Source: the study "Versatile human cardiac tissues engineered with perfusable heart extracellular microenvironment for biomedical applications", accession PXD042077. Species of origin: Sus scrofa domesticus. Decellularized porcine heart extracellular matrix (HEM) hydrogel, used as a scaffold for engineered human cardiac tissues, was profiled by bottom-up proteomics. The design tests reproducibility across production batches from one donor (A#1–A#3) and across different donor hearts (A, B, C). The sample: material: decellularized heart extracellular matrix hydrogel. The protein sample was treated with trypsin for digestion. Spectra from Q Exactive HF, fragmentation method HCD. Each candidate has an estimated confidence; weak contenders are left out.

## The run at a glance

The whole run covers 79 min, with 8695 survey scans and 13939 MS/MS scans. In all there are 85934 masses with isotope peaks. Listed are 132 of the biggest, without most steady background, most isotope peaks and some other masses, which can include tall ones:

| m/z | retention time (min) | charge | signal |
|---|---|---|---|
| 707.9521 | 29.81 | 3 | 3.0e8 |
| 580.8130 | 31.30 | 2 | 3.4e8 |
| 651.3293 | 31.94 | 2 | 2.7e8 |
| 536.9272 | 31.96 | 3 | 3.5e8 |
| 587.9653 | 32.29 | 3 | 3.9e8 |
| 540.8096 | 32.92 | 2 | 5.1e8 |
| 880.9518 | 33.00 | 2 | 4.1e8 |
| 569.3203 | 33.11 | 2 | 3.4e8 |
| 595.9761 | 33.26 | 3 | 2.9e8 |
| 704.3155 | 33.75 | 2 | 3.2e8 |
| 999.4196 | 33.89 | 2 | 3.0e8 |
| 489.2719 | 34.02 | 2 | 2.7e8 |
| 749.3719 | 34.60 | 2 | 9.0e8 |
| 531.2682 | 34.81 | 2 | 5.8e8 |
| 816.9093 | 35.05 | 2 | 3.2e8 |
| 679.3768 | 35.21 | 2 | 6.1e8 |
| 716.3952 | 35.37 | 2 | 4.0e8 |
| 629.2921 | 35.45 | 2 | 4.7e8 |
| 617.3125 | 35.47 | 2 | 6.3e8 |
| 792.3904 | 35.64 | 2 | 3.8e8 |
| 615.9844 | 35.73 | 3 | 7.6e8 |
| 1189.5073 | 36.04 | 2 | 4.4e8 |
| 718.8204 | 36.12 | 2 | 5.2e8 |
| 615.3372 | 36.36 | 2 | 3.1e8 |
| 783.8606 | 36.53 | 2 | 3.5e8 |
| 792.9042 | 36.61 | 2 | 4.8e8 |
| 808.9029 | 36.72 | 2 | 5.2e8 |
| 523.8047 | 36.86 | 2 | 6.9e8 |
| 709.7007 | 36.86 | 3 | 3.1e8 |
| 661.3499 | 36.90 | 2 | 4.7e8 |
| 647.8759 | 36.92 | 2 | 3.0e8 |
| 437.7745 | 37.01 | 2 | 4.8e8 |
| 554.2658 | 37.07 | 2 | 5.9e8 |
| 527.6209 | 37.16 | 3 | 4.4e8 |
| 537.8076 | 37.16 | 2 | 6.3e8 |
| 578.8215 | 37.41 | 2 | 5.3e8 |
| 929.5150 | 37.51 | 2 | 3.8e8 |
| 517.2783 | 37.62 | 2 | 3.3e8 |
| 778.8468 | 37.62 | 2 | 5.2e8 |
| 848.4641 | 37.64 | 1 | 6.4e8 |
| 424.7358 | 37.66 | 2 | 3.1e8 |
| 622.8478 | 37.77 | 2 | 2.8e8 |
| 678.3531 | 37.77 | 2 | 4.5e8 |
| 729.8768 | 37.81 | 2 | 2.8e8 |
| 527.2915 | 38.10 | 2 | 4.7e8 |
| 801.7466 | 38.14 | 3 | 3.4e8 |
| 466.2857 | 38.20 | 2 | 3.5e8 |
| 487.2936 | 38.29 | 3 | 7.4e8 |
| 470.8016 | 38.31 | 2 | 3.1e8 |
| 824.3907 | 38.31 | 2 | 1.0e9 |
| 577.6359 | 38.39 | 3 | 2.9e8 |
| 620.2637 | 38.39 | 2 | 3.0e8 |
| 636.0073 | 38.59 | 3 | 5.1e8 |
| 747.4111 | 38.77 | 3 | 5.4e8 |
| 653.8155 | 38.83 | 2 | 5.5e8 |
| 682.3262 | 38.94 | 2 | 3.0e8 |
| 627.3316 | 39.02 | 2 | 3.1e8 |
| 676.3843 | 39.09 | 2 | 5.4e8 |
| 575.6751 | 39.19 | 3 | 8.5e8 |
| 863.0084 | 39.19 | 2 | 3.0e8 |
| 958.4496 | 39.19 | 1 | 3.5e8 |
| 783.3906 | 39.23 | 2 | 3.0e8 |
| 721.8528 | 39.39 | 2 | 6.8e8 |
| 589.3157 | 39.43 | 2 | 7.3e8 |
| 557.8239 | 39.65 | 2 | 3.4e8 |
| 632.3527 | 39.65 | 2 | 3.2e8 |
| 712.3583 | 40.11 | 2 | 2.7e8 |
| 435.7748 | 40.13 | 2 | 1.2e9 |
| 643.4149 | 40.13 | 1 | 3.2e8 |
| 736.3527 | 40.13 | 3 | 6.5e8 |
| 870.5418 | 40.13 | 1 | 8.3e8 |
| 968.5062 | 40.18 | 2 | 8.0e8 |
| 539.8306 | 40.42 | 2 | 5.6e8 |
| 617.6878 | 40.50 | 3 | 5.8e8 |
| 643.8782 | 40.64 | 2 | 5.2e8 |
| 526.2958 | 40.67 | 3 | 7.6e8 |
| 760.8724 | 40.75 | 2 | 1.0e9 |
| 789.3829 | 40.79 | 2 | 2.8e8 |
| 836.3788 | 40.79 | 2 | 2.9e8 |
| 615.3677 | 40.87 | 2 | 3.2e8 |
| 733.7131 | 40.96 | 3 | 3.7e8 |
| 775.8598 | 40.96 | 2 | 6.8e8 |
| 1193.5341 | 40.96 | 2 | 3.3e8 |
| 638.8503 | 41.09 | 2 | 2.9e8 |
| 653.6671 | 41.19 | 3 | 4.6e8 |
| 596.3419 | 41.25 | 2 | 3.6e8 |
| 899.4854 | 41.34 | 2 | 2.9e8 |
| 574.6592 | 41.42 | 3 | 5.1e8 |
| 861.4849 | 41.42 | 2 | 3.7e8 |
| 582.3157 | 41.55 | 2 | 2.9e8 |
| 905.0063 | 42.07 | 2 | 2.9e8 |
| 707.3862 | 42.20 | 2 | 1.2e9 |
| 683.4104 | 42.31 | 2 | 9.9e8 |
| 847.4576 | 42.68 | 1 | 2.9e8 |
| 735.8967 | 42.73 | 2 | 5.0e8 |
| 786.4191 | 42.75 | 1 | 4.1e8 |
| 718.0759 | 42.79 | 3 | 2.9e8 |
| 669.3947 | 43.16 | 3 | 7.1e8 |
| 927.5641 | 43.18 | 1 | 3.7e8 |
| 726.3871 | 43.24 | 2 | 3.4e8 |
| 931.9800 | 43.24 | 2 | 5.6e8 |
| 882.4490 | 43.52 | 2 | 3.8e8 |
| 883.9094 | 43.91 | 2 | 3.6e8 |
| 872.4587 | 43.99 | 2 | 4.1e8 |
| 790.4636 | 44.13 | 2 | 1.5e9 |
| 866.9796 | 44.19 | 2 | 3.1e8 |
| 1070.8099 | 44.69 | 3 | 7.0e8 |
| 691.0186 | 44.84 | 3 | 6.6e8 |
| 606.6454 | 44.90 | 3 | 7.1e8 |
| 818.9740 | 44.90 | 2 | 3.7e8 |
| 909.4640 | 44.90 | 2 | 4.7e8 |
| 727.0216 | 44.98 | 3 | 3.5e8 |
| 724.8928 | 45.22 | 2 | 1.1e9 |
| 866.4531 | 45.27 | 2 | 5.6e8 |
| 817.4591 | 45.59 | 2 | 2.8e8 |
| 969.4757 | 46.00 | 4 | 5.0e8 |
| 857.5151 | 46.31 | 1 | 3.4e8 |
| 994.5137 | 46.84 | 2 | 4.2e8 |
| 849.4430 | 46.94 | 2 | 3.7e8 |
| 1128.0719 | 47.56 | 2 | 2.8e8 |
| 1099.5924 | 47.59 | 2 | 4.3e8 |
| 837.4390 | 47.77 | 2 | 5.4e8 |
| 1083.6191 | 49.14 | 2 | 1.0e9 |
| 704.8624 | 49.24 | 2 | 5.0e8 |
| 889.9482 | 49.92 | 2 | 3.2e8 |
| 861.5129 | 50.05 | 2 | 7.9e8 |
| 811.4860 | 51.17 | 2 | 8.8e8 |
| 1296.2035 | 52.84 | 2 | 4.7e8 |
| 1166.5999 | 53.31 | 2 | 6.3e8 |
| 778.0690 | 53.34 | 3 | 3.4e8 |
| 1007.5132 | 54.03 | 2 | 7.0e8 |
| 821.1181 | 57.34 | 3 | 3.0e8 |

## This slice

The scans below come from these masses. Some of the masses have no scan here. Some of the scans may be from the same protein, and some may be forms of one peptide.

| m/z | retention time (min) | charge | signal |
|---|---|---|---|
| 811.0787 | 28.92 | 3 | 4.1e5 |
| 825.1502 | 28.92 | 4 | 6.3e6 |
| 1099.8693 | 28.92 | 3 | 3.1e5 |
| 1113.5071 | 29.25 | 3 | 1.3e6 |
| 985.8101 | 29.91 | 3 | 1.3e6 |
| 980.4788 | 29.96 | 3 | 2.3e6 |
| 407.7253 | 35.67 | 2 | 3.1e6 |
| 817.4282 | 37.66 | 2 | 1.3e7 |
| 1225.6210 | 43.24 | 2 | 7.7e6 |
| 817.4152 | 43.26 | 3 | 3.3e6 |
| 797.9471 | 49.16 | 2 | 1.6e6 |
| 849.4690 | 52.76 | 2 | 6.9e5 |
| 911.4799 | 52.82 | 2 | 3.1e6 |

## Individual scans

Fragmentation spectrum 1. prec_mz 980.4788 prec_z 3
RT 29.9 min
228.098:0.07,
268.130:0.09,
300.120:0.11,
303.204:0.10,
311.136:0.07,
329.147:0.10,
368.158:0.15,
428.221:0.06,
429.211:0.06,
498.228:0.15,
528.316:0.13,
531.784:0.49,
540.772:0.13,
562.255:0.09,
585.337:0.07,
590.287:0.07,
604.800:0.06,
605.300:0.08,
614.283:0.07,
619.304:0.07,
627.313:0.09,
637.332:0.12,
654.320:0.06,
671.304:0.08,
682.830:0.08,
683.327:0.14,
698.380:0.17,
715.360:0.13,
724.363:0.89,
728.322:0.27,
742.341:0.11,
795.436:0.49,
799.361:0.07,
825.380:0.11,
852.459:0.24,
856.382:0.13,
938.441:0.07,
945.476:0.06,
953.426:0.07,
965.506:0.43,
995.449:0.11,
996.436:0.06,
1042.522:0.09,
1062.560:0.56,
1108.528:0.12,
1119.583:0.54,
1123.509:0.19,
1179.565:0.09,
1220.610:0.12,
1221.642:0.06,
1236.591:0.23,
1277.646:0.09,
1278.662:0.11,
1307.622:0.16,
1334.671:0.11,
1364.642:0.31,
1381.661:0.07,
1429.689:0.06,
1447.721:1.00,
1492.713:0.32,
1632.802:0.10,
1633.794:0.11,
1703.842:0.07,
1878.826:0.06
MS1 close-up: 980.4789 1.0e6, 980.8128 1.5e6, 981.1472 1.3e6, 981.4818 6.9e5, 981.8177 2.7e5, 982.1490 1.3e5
Shortlist: {"GAP[+15.9949]GEKGEGGPP[+15.9949]GIAGQP[+15.9949]GGTGPP[+15.9949]GPP[+15.9949]GPQGVK": "65%", "other": "35%"}
Peak assignments: 228.098 is P[+15.9949]GG internal, 268.130 is GPP[+15.9949] internal, 300.120 is P[+15.9949]GE internal, 303.204 is y3, 329.147 is P[+15.9949]GGT internal, 528.316 is y5, 531.784 is y11 2+, 562.255 is b13 2+, 585.337 is y6, 614.283 is P[+15.9949]GEKGE internal, 654.320 is b15 2+, 682.830 is b16 2+, 698.380 is y7, 715.360 is y16-H2O 2+, 724.363 is y16 2+, 742.341 is b8, 795.436 is y8, 799.361 is b9, 852.459 is y9, 856.382 is b10, 953.426 is b11, 965.506 is y10, 1042.522 is y23 2+, 1062.560 is y11, 1119.583 is y12, 1123.509 is b13, 1236.591 is b14, 1277.646 is y14, 1307.622 is b15, 1334.671 is y15, 1364.642 is b16, 1447.721 is y16, 1492.713 is b17, 1632.802 is y18, 1633.794 is y18 isotope, 1703.842 is y19

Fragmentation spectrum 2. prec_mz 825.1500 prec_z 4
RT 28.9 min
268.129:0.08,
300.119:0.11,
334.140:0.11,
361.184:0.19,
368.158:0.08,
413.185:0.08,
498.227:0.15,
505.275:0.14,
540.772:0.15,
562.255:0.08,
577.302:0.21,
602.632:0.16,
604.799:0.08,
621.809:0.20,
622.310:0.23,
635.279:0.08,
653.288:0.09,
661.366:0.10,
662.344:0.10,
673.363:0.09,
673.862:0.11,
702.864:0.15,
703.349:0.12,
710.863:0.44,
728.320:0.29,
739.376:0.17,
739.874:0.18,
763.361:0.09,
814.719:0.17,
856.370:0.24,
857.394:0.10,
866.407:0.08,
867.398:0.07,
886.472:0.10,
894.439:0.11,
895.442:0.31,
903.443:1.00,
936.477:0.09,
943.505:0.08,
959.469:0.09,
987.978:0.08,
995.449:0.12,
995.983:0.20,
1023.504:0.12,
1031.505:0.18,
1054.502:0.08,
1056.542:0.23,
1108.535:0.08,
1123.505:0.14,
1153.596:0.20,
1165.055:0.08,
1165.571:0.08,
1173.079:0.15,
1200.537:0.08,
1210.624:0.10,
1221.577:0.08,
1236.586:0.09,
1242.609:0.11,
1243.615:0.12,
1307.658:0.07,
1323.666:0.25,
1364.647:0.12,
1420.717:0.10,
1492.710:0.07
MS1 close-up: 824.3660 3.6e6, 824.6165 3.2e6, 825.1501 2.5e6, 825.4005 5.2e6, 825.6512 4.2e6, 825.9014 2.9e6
Shortlist: unidentified

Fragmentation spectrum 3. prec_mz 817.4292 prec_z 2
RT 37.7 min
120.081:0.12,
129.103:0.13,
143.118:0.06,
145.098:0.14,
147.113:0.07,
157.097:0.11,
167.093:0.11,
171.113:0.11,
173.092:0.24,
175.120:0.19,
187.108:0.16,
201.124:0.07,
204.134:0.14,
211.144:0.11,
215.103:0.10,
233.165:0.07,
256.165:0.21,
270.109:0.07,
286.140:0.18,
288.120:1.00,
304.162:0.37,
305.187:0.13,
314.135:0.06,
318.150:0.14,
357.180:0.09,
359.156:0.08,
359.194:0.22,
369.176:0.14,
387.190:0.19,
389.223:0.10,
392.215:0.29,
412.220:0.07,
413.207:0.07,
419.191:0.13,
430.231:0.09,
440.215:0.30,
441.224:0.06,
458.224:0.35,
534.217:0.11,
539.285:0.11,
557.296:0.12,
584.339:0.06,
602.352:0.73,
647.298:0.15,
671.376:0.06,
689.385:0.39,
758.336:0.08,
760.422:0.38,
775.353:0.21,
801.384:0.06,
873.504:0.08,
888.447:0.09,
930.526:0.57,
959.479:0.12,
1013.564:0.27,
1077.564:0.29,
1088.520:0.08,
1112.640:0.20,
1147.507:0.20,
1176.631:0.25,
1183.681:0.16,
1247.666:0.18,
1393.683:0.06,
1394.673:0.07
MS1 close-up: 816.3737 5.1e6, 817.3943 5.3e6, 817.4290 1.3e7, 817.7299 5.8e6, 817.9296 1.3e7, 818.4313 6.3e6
Shortlist: {"TADVAVM[+15.9949]GLASPLSTGK": "99%"}
Peak assignments: 129.103 is y1-H2O, 143.118 is VA-CO internal, 145.098 is a2, 147.113 is y1, 171.113 is VA internal, 173.092 is b2, 187.108 is y2-NH3, 201.124 is LS internal, 204.134 is y2, 211.144 is PL internal, 215.103 is DV internal, 270.109 is b3-H2O, 286.140 is ADV internal, 288.120 is b3, 305.187 is y3, 318.150 is AVM[+15.9949] internal, 357.180 is ADVA internal, 359.194 is a4, 369.176 is b4-H2O, 387.190 is b4, 392.215 is y4, 430.231 is a5, 440.215 is b5-H2O, 458.224 is b5, 539.285 is y11 2+, 557.296 is b6, 584.339 is y6-H2O, 602.352 is y6, 671.376 is y7-H2O, 689.385 is y7, 760.422 is y8, 873.504 is y9, 930.526 is y10, 1013.564 is y11-CH4SO, 1077.564 is y11, 1112.640 is y12-CH4SO, 1176.631 is y12, 1247.666 is y13

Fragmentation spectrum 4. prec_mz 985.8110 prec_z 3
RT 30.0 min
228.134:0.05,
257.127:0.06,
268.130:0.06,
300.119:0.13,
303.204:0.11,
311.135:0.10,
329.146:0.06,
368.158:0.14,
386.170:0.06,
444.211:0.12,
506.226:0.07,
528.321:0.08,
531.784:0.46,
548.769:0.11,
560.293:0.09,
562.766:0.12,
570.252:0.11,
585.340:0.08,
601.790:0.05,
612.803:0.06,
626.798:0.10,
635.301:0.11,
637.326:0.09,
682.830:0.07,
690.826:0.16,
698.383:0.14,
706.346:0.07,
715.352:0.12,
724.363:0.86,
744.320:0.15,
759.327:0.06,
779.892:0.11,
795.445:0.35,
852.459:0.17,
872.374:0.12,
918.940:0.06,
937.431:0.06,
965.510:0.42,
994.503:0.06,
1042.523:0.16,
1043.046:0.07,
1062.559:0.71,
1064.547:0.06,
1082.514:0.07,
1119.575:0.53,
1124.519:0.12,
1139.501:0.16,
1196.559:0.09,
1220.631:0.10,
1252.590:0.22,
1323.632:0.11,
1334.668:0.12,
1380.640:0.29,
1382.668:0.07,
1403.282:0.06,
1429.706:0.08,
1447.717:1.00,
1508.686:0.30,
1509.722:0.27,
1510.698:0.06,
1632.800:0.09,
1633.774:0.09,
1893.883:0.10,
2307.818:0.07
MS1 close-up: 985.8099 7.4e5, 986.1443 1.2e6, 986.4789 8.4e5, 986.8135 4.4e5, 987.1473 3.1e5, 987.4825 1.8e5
Shortlist: {"GAP[+15.9949]GEKGEGGP[+15.9949]P[+15.9949]GIAGQP[+15.9949]GGTGPP[+15.9949]GPP[+15.9949]GPQGVK": "65%", "other": "35%"}
Peak assignments: 257.127 is AGQ internal, 268.130 is GPP[+15.9949] internal, 300.119 is P[+15.9949]GE internal, 303.204 is y3, 329.146 is P[+15.9949]GGT internal, 386.170 is P[+15.9949]GGTG internal, 444.211 is EKGE internal, 528.321 is y5, 531.784 is y11 2+, 560.293 is y12 2+, 570.252 is b13 2+, 585.340 is y6, 626.798 is b14 2+, 690.826 is b16 2+, 698.383 is y7, 715.352 is y16-H2O 2+, 724.363 is y16 2+, 779.892 is y17-NH3 2+, 795.445 is y8, 852.459 is y9, 918.940 is b21 2+, 965.510 is y10, 1062.559 is y11, 1119.575 is y12, 1139.501 is b13, 1220.631 is y13, 1252.590 is b14, 1323.632 is b15, 1334.668 is y15, 1380.640 is b16, 1429.706 is y16-H2O, 1447.717 is y16, 1508.686 is b17, 1632.800 is y18, 1893.883 is b22

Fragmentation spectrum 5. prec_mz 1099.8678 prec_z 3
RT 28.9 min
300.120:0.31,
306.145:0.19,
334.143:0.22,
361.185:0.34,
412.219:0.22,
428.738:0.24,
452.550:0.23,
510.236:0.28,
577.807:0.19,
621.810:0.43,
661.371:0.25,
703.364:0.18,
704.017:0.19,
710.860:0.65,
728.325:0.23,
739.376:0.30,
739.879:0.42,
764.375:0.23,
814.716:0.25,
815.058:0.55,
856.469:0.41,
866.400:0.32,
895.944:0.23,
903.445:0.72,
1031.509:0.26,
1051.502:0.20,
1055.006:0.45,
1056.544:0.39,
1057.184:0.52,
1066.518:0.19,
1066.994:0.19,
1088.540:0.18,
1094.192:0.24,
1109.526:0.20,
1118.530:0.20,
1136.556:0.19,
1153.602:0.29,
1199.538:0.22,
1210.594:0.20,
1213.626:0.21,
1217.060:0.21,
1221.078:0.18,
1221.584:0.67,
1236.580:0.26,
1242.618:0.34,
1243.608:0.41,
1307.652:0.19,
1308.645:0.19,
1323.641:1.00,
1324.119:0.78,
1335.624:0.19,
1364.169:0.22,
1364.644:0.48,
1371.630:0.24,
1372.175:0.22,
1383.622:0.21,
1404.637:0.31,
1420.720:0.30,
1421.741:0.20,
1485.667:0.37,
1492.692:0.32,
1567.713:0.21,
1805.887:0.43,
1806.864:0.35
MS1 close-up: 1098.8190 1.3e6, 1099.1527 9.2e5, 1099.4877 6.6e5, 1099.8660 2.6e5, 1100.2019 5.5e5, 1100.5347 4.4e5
Shortlist: {"GAP[+15.9949]GEKGEGGPP[+15.9949]GIAGQP[+15.9949]GGTGPP[+15.9949]GPP[+15.9949]GP[+15.9949]QGVKGER": "30%", "other": "70%"}
Peak assignments: 300.120 is P[+15.9949]GE internal, 361.185 is y3, 412.219 is P[+15.9949]GIAG internal, 710.860 is y14 2+, 739.376 is y15 2+, 739.879 is y15 2+ isotope, 903.445 is y19 2+, 1031.509 is y22 2+, 1056.544 is y10, 1094.192 is precursor-NH3 3+, 1136.556 is y11-NH3, 1153.602 is y11, 1210.594 is y12, 1221.584 is y26 2+, 1236.580 is b14, 1323.641 is y13, 1364.644 is b16, 1371.630 is y30 2+, 1420.720 is y14, 1492.692 is b17, 1805.887 is y19

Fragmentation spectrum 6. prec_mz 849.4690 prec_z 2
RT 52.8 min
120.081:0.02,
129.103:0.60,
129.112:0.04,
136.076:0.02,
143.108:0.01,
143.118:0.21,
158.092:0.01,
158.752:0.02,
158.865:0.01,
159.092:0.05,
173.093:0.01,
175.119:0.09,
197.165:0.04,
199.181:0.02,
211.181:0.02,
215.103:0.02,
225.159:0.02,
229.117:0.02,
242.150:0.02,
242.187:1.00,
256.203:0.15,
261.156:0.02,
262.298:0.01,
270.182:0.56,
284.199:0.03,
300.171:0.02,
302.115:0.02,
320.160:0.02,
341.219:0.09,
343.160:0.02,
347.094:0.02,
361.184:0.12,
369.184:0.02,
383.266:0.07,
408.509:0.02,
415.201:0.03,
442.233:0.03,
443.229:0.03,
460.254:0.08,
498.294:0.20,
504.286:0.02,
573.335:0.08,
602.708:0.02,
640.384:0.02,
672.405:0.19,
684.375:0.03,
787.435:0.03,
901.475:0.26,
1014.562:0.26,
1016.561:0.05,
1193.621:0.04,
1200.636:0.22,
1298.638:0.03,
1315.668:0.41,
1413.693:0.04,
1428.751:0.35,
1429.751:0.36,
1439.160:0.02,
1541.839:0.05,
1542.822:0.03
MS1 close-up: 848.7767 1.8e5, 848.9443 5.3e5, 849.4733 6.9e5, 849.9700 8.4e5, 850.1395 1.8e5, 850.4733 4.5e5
Shortlist: {"GVLLEEKLRGGANEGR": "70%", "other": "30%"}
Peak assignments: 129.103 is a2, 129.112 is Imm-R, 158.092 is y1-NH3, 175.119 is y1, 242.187 is a3, 270.182 is b3, 361.184 is y3, 383.266 is b4, 1298.638 is y12-NH3, 1315.668 is y12, 1428.751 is y13, 1429.751 is y13 isotope, 1541.839 is y14

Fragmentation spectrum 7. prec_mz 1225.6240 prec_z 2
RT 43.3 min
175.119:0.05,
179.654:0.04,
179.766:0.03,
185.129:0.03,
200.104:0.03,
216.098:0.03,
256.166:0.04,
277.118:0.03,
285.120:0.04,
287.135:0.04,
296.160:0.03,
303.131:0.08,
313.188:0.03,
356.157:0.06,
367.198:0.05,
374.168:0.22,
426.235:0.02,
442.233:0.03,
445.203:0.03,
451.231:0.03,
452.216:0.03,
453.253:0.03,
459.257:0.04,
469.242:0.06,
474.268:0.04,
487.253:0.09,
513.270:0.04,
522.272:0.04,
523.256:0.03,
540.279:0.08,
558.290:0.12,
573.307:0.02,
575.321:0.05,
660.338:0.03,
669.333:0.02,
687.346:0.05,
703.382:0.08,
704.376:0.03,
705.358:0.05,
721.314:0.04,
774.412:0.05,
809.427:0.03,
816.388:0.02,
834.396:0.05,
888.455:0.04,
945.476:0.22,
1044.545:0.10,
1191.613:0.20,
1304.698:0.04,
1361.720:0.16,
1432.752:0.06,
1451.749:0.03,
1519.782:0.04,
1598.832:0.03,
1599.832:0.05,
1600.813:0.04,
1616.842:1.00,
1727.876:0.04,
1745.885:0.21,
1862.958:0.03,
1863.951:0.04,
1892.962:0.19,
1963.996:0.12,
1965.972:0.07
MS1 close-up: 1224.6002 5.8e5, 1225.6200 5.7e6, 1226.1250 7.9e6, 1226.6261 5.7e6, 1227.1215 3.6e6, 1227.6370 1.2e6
Shortlist: {"SSQALAFEPSAGIFVGNAGATGLER": "99%"}
Peak assignments: 175.119 is y1, 185.129 is AL internal, 200.104 is QA internal, 216.098 is SQ internal, 256.166 is ALA internal, 277.118 is FE internal, 285.120 is b3-H2O, 287.135 is y2-NH3, 303.131 is b3, 313.188 is QAL internal, 356.157 is b4-H2O, 374.168 is b4, 426.235 is PSAGI internal, 459.257 is a5, 469.242 is b5-H2O, 474.268 is y4, 487.253 is b5, 540.279 is b6-H2O, 558.290 is b6, 573.307 is PSAGIF internal, 575.321 is y5, 687.346 is b7-H2O, 705.358 is b7, 774.412 is y8, 816.388 is b8-H2O, 834.396 is b8, 888.455 is y9, 945.476 is y10, 1044.545 is y11, 1191.613 is y12, 1304.698 is y13, 1361.720 is y14, 1432.752 is y15, 1519.782 is y16, 1598.832 is y17-H2O, 1599.832 is y17-H2O isotope, 1616.842 is y17, 1727.876 is y18-H2O, 1745.885 is y18, 1892.962 is y19, 1963.996 is y20

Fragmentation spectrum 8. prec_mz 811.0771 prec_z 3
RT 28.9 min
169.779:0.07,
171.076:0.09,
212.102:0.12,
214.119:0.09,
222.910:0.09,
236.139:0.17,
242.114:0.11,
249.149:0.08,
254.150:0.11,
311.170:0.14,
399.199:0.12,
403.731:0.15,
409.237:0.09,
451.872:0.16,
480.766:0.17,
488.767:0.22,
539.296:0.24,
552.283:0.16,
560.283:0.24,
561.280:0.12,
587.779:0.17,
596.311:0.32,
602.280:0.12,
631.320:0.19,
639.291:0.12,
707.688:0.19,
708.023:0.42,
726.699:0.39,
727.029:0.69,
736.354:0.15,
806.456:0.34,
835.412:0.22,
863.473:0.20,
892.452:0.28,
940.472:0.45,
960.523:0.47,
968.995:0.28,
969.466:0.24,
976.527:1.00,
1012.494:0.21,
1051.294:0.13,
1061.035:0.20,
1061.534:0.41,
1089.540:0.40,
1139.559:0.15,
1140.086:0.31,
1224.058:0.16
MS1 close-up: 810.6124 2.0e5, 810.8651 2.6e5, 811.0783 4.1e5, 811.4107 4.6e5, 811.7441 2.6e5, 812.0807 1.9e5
Shortlist: {"GPVGPSGPP[+15.9949]GKDGASGHPGPIGPP[+15.9949]GPR": "30%", "other": "70%"}
Peak assignments: 171.076 is P[+15.9949]G internal, 236.139 is b3-H2O, 242.114 is GPS internal, 254.150 is b3, 311.170 is b4, 403.731 is y8 2+, 480.766 is y10 2+, 539.296 is y5, 552.283 is b7, 560.283 is b13 2+, 596.311 is y6, 631.320 is b8-H2O, 726.699 is y24 3+, 727.029 is y24 3+ isotope, 736.354 is b17 2+, 806.456 is y8, 835.412 is y18 2+, 863.473 is y9, 940.472 is y20 2+, 960.523 is y10, 968.995 is y21 2+, 1012.494 is y22 2+, 1061.035 is y23 2+, 1061.534 is y23 2+ isotope, 1089.540 is y24 2+

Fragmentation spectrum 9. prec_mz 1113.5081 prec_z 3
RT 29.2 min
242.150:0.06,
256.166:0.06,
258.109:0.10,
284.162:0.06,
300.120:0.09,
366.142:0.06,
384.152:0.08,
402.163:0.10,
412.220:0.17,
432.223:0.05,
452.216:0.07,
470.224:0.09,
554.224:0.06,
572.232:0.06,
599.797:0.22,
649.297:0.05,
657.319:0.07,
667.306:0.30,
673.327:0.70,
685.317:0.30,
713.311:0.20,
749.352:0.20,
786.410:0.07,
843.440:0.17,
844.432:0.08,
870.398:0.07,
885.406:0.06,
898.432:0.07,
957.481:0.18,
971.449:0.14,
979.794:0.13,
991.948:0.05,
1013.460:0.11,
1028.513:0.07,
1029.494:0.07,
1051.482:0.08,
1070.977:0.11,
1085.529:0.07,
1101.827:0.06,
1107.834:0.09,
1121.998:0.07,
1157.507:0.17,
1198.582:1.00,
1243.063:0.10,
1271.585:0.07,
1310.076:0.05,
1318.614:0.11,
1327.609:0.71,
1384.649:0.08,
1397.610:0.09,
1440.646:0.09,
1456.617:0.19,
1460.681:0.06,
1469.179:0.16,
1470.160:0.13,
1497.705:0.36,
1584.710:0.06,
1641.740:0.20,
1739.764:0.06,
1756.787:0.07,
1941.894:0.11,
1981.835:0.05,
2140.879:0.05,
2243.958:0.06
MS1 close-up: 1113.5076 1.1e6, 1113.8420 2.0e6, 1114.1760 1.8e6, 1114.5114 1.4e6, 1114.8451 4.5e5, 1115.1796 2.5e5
Shortlist: {"GEAGSP[+15.9949]GIP[+15.9949]GP[+15.9949]KGEDGKDGSP[+15.9949]GEP[+15.9949]GANGLP[+15.9949]GAAGER": "75%", "other": "25%"}
Peak assignments: 242.150 is P[+15.9949]K internal, 258.109 is b3, 284.162 is P[+15.9949]GI internal, 300.120 is P[+15.9949]GE internal, 384.152 is b5-H2O, 402.163 is b5, 412.220 is P[+15.9949]GP[+15.9949]K internal, 432.223 is y4, 554.224 is b7-H2O, 572.232 is b7, 599.797 is y13 2+, 657.319 is a8, 667.306 is b8-H2O, 673.327 is y7, 685.317 is b8, 749.352 is y16 2+, 786.410 is y8, 843.440 is y9, 957.481 is y10, 971.449 is y21 2+, 1028.513 is y11, 1051.482 is y34 3+, 1070.977 is b23 2+, 1085.529 is y12, 1107.834 is precursor-NH3 3+, 1121.998 is y24 2+, 1198.582 is y13, 1384.649 is y15, 1397.610 is b15, 1460.681 is y31-NH3 2+, 1469.179 is y31 2+, 1497.705 is y16, 1584.710 is y17, 1641.740 is y18, 1739.764 is y19-NH3, 1756.787 is y19, 1941.894 is y21

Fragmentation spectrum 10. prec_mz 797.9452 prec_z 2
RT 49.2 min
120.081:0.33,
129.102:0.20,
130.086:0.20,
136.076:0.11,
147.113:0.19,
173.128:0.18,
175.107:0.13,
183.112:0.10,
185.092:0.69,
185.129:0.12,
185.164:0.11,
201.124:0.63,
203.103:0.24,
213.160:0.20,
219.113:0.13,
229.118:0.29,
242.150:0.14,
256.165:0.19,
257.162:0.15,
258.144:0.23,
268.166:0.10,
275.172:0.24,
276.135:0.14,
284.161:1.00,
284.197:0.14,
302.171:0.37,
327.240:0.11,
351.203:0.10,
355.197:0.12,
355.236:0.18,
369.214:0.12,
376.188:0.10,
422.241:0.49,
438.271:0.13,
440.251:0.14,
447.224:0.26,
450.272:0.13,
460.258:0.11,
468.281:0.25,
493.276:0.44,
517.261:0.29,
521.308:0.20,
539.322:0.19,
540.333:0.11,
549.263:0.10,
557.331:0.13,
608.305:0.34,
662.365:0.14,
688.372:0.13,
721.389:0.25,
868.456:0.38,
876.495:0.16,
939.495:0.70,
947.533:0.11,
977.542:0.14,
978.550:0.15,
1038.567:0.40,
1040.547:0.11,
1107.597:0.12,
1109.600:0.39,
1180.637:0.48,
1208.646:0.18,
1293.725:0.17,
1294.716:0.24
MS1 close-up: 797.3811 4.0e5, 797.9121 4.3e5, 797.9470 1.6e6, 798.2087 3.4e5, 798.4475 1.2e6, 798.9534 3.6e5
Shortlist: {"TTVLAAVAFLDAFQK": "99%"}
Peak assignments: 120.081 is Imm-F, 129.102 is y1-H2O, 130.086 is y1-NH3, 147.113 is y1, 173.128 is TV-CO internal, 175.107 is a2, 183.112 is TV-H2O internal, 185.092 is b2-H2O, 185.129 is LA internal, 185.164 is VL-CO internal, 201.124 is TV internal, 203.103 is b2, 213.160 is VL internal, 219.113 is AF internal, 229.118 is LD internal, 242.150 is AAV internal, 256.165 is LAA internal, 257.162 is y2-H2O, 258.144 is y2-NH3, 275.172 is y2, 276.135 is FQ internal, 284.161 is b3-H2O, 284.197 is VLA internal, 302.171 is b3, 355.236 is VLAA internal, 376.188 is FLD internal, 422.241 is y3, 447.224 is AFLD internal, 468.281 is b5-H2O, 493.276 is y4, 539.322 is b6-H2O, 557.331 is b6, 608.305 is y5, 721.389 is y6, 868.456 is y7, 939.495 is y8, 1038.567 is y9, 1109.600 is y10, 1180.637 is y11, 1293.725 is y12

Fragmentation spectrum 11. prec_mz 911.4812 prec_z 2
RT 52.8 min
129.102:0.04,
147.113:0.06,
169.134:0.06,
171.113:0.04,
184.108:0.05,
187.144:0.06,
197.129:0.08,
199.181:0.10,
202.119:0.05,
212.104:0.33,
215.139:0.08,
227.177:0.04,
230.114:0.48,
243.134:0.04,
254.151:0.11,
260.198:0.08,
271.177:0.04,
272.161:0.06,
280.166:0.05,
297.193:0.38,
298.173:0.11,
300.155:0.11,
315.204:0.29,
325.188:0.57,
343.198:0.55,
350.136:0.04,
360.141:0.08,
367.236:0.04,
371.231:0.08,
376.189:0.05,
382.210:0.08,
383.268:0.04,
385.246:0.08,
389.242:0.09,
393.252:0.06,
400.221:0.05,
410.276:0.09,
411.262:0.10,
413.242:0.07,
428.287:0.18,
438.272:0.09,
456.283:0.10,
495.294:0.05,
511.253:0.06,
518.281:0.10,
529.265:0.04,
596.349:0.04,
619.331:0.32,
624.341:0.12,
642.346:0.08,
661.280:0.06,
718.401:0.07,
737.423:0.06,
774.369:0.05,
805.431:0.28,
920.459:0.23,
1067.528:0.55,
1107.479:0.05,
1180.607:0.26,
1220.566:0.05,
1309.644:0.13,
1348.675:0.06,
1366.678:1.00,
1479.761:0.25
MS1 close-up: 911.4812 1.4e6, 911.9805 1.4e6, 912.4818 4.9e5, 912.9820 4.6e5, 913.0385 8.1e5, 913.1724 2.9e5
Shortlist: {"AGTLIGEIFDSVTEELK": "99%"}
Peak assignments: 129.102 is y1-H2O, 147.113 is y1, 171.113 is IG internal, 187.144 is TL-CO internal, 197.129 is TL-H2O internal, 199.181 is LI-CO internal, 202.119 is a3, 212.104 is b3-H2O, 215.139 is TL internal, 227.177 is LI internal, 230.114 is b3, 243.134 is EI internal, 254.151 is GTL-H2O internal, 260.198 is y2, 272.161 is GTL internal, 300.155 is IGE internal, 315.204 is a4, 325.188 is b4-H2O, 343.198 is b4, 350.136 is FDS internal, 360.141 is TEE internal, 371.231 is y3-H2O, 376.189 is IFD internal, 385.246 is GTLI internal, 389.242 is y3, 413.242 is LIGE internal, 428.287 is a5, 438.272 is b5-H2O, 456.283 is b5, 495.294 is b6-H2O, 518.281 is y4, 619.331 is y5, 624.341 is b7-H2O, 642.346 is b7, 718.401 is y6, 737.423 is b8-H2O, 805.431 is y7, 920.459 is y8, 1067.528 is y9, 1180.607 is y10, 1309.644 is y11, 1348.675 is y12-H2O, 1366.678 is y12, 1479.761 is y13

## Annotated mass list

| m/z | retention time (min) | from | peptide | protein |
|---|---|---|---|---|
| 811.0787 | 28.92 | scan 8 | GPVGPSGPP[+15.9949]GKDGASGHPGPIGPP[+15.9949]GPR (only a guess) | COL3A1, if the peptide is right |
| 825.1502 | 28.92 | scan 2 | unknown | - |
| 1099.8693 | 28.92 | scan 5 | GAP[+15.9949]GEKGEGGPP[+15.9949]GIAGQP[+15.9949]GGTGPP[+15.9949]GPP[+15.9949]GP[+15.9949]QGVKGER (only a guess) | COL3A1, if the peptide is right |
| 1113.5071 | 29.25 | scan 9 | GEAGSP[+15.9949]GIP[+15.9949]GP[+15.9949]KGEDGKDGSP[+15.9949]GEP[+15.9949]GANGLP[+15.9949]GAAGER (uncertain) | COL3A1, if the peptide is right |
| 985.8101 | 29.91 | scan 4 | GAP[+15.9949]GEKGEGGP[+15.9949]P[+15.9949]GIAGQP[+15.9949]GGTGPP[+15.9949]GPP[+15.9949]GPQGVK (uncertain) | COL3A1, if the peptide is right |
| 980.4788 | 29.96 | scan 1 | GAP[+15.9949]GEKGEGGPP[+15.9949]GIAGQP[+15.9949]GGTGPP[+15.9949]GPP[+15.9949]GPQGVK (uncertain) | COL3A1, if the peptide is right |
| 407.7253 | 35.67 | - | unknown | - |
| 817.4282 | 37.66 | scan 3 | TADVAVM[+15.9949]GLASPLSTGK | Collagen alpha-1(XV) chain (A0A480QLU3) |
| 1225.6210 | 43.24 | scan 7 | SSQALAFEPSAGIFVGNAGATGLER | Collagen alpha-1(XV) chain (A0A480QLU3) |
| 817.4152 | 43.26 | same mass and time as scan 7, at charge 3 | SSQALAFEPSAGIFVGNAGATGLER | Collagen alpha-1(XV) chain (A0A480QLU3) |
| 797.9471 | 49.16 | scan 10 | TTVLAAVAFLDAFQK | MTSS2 |
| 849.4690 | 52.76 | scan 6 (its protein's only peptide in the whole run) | GVLLEEKLRGGANEGR (uncertain) | MICAL-like protein 1 (A0A480MYI1), if the peptide is right (rests on one peptide) |
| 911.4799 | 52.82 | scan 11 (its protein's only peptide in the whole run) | AGTLIGEIFDSVTEELK | CRYBG3 (rests on one peptide) |

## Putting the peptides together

- Scans 3 and 7: 2 peptides of Collagen alpha-1(XV) chain (A0A480QLU3). These scans cover residues 189-213 and 1322-1338 of its 1366 residues.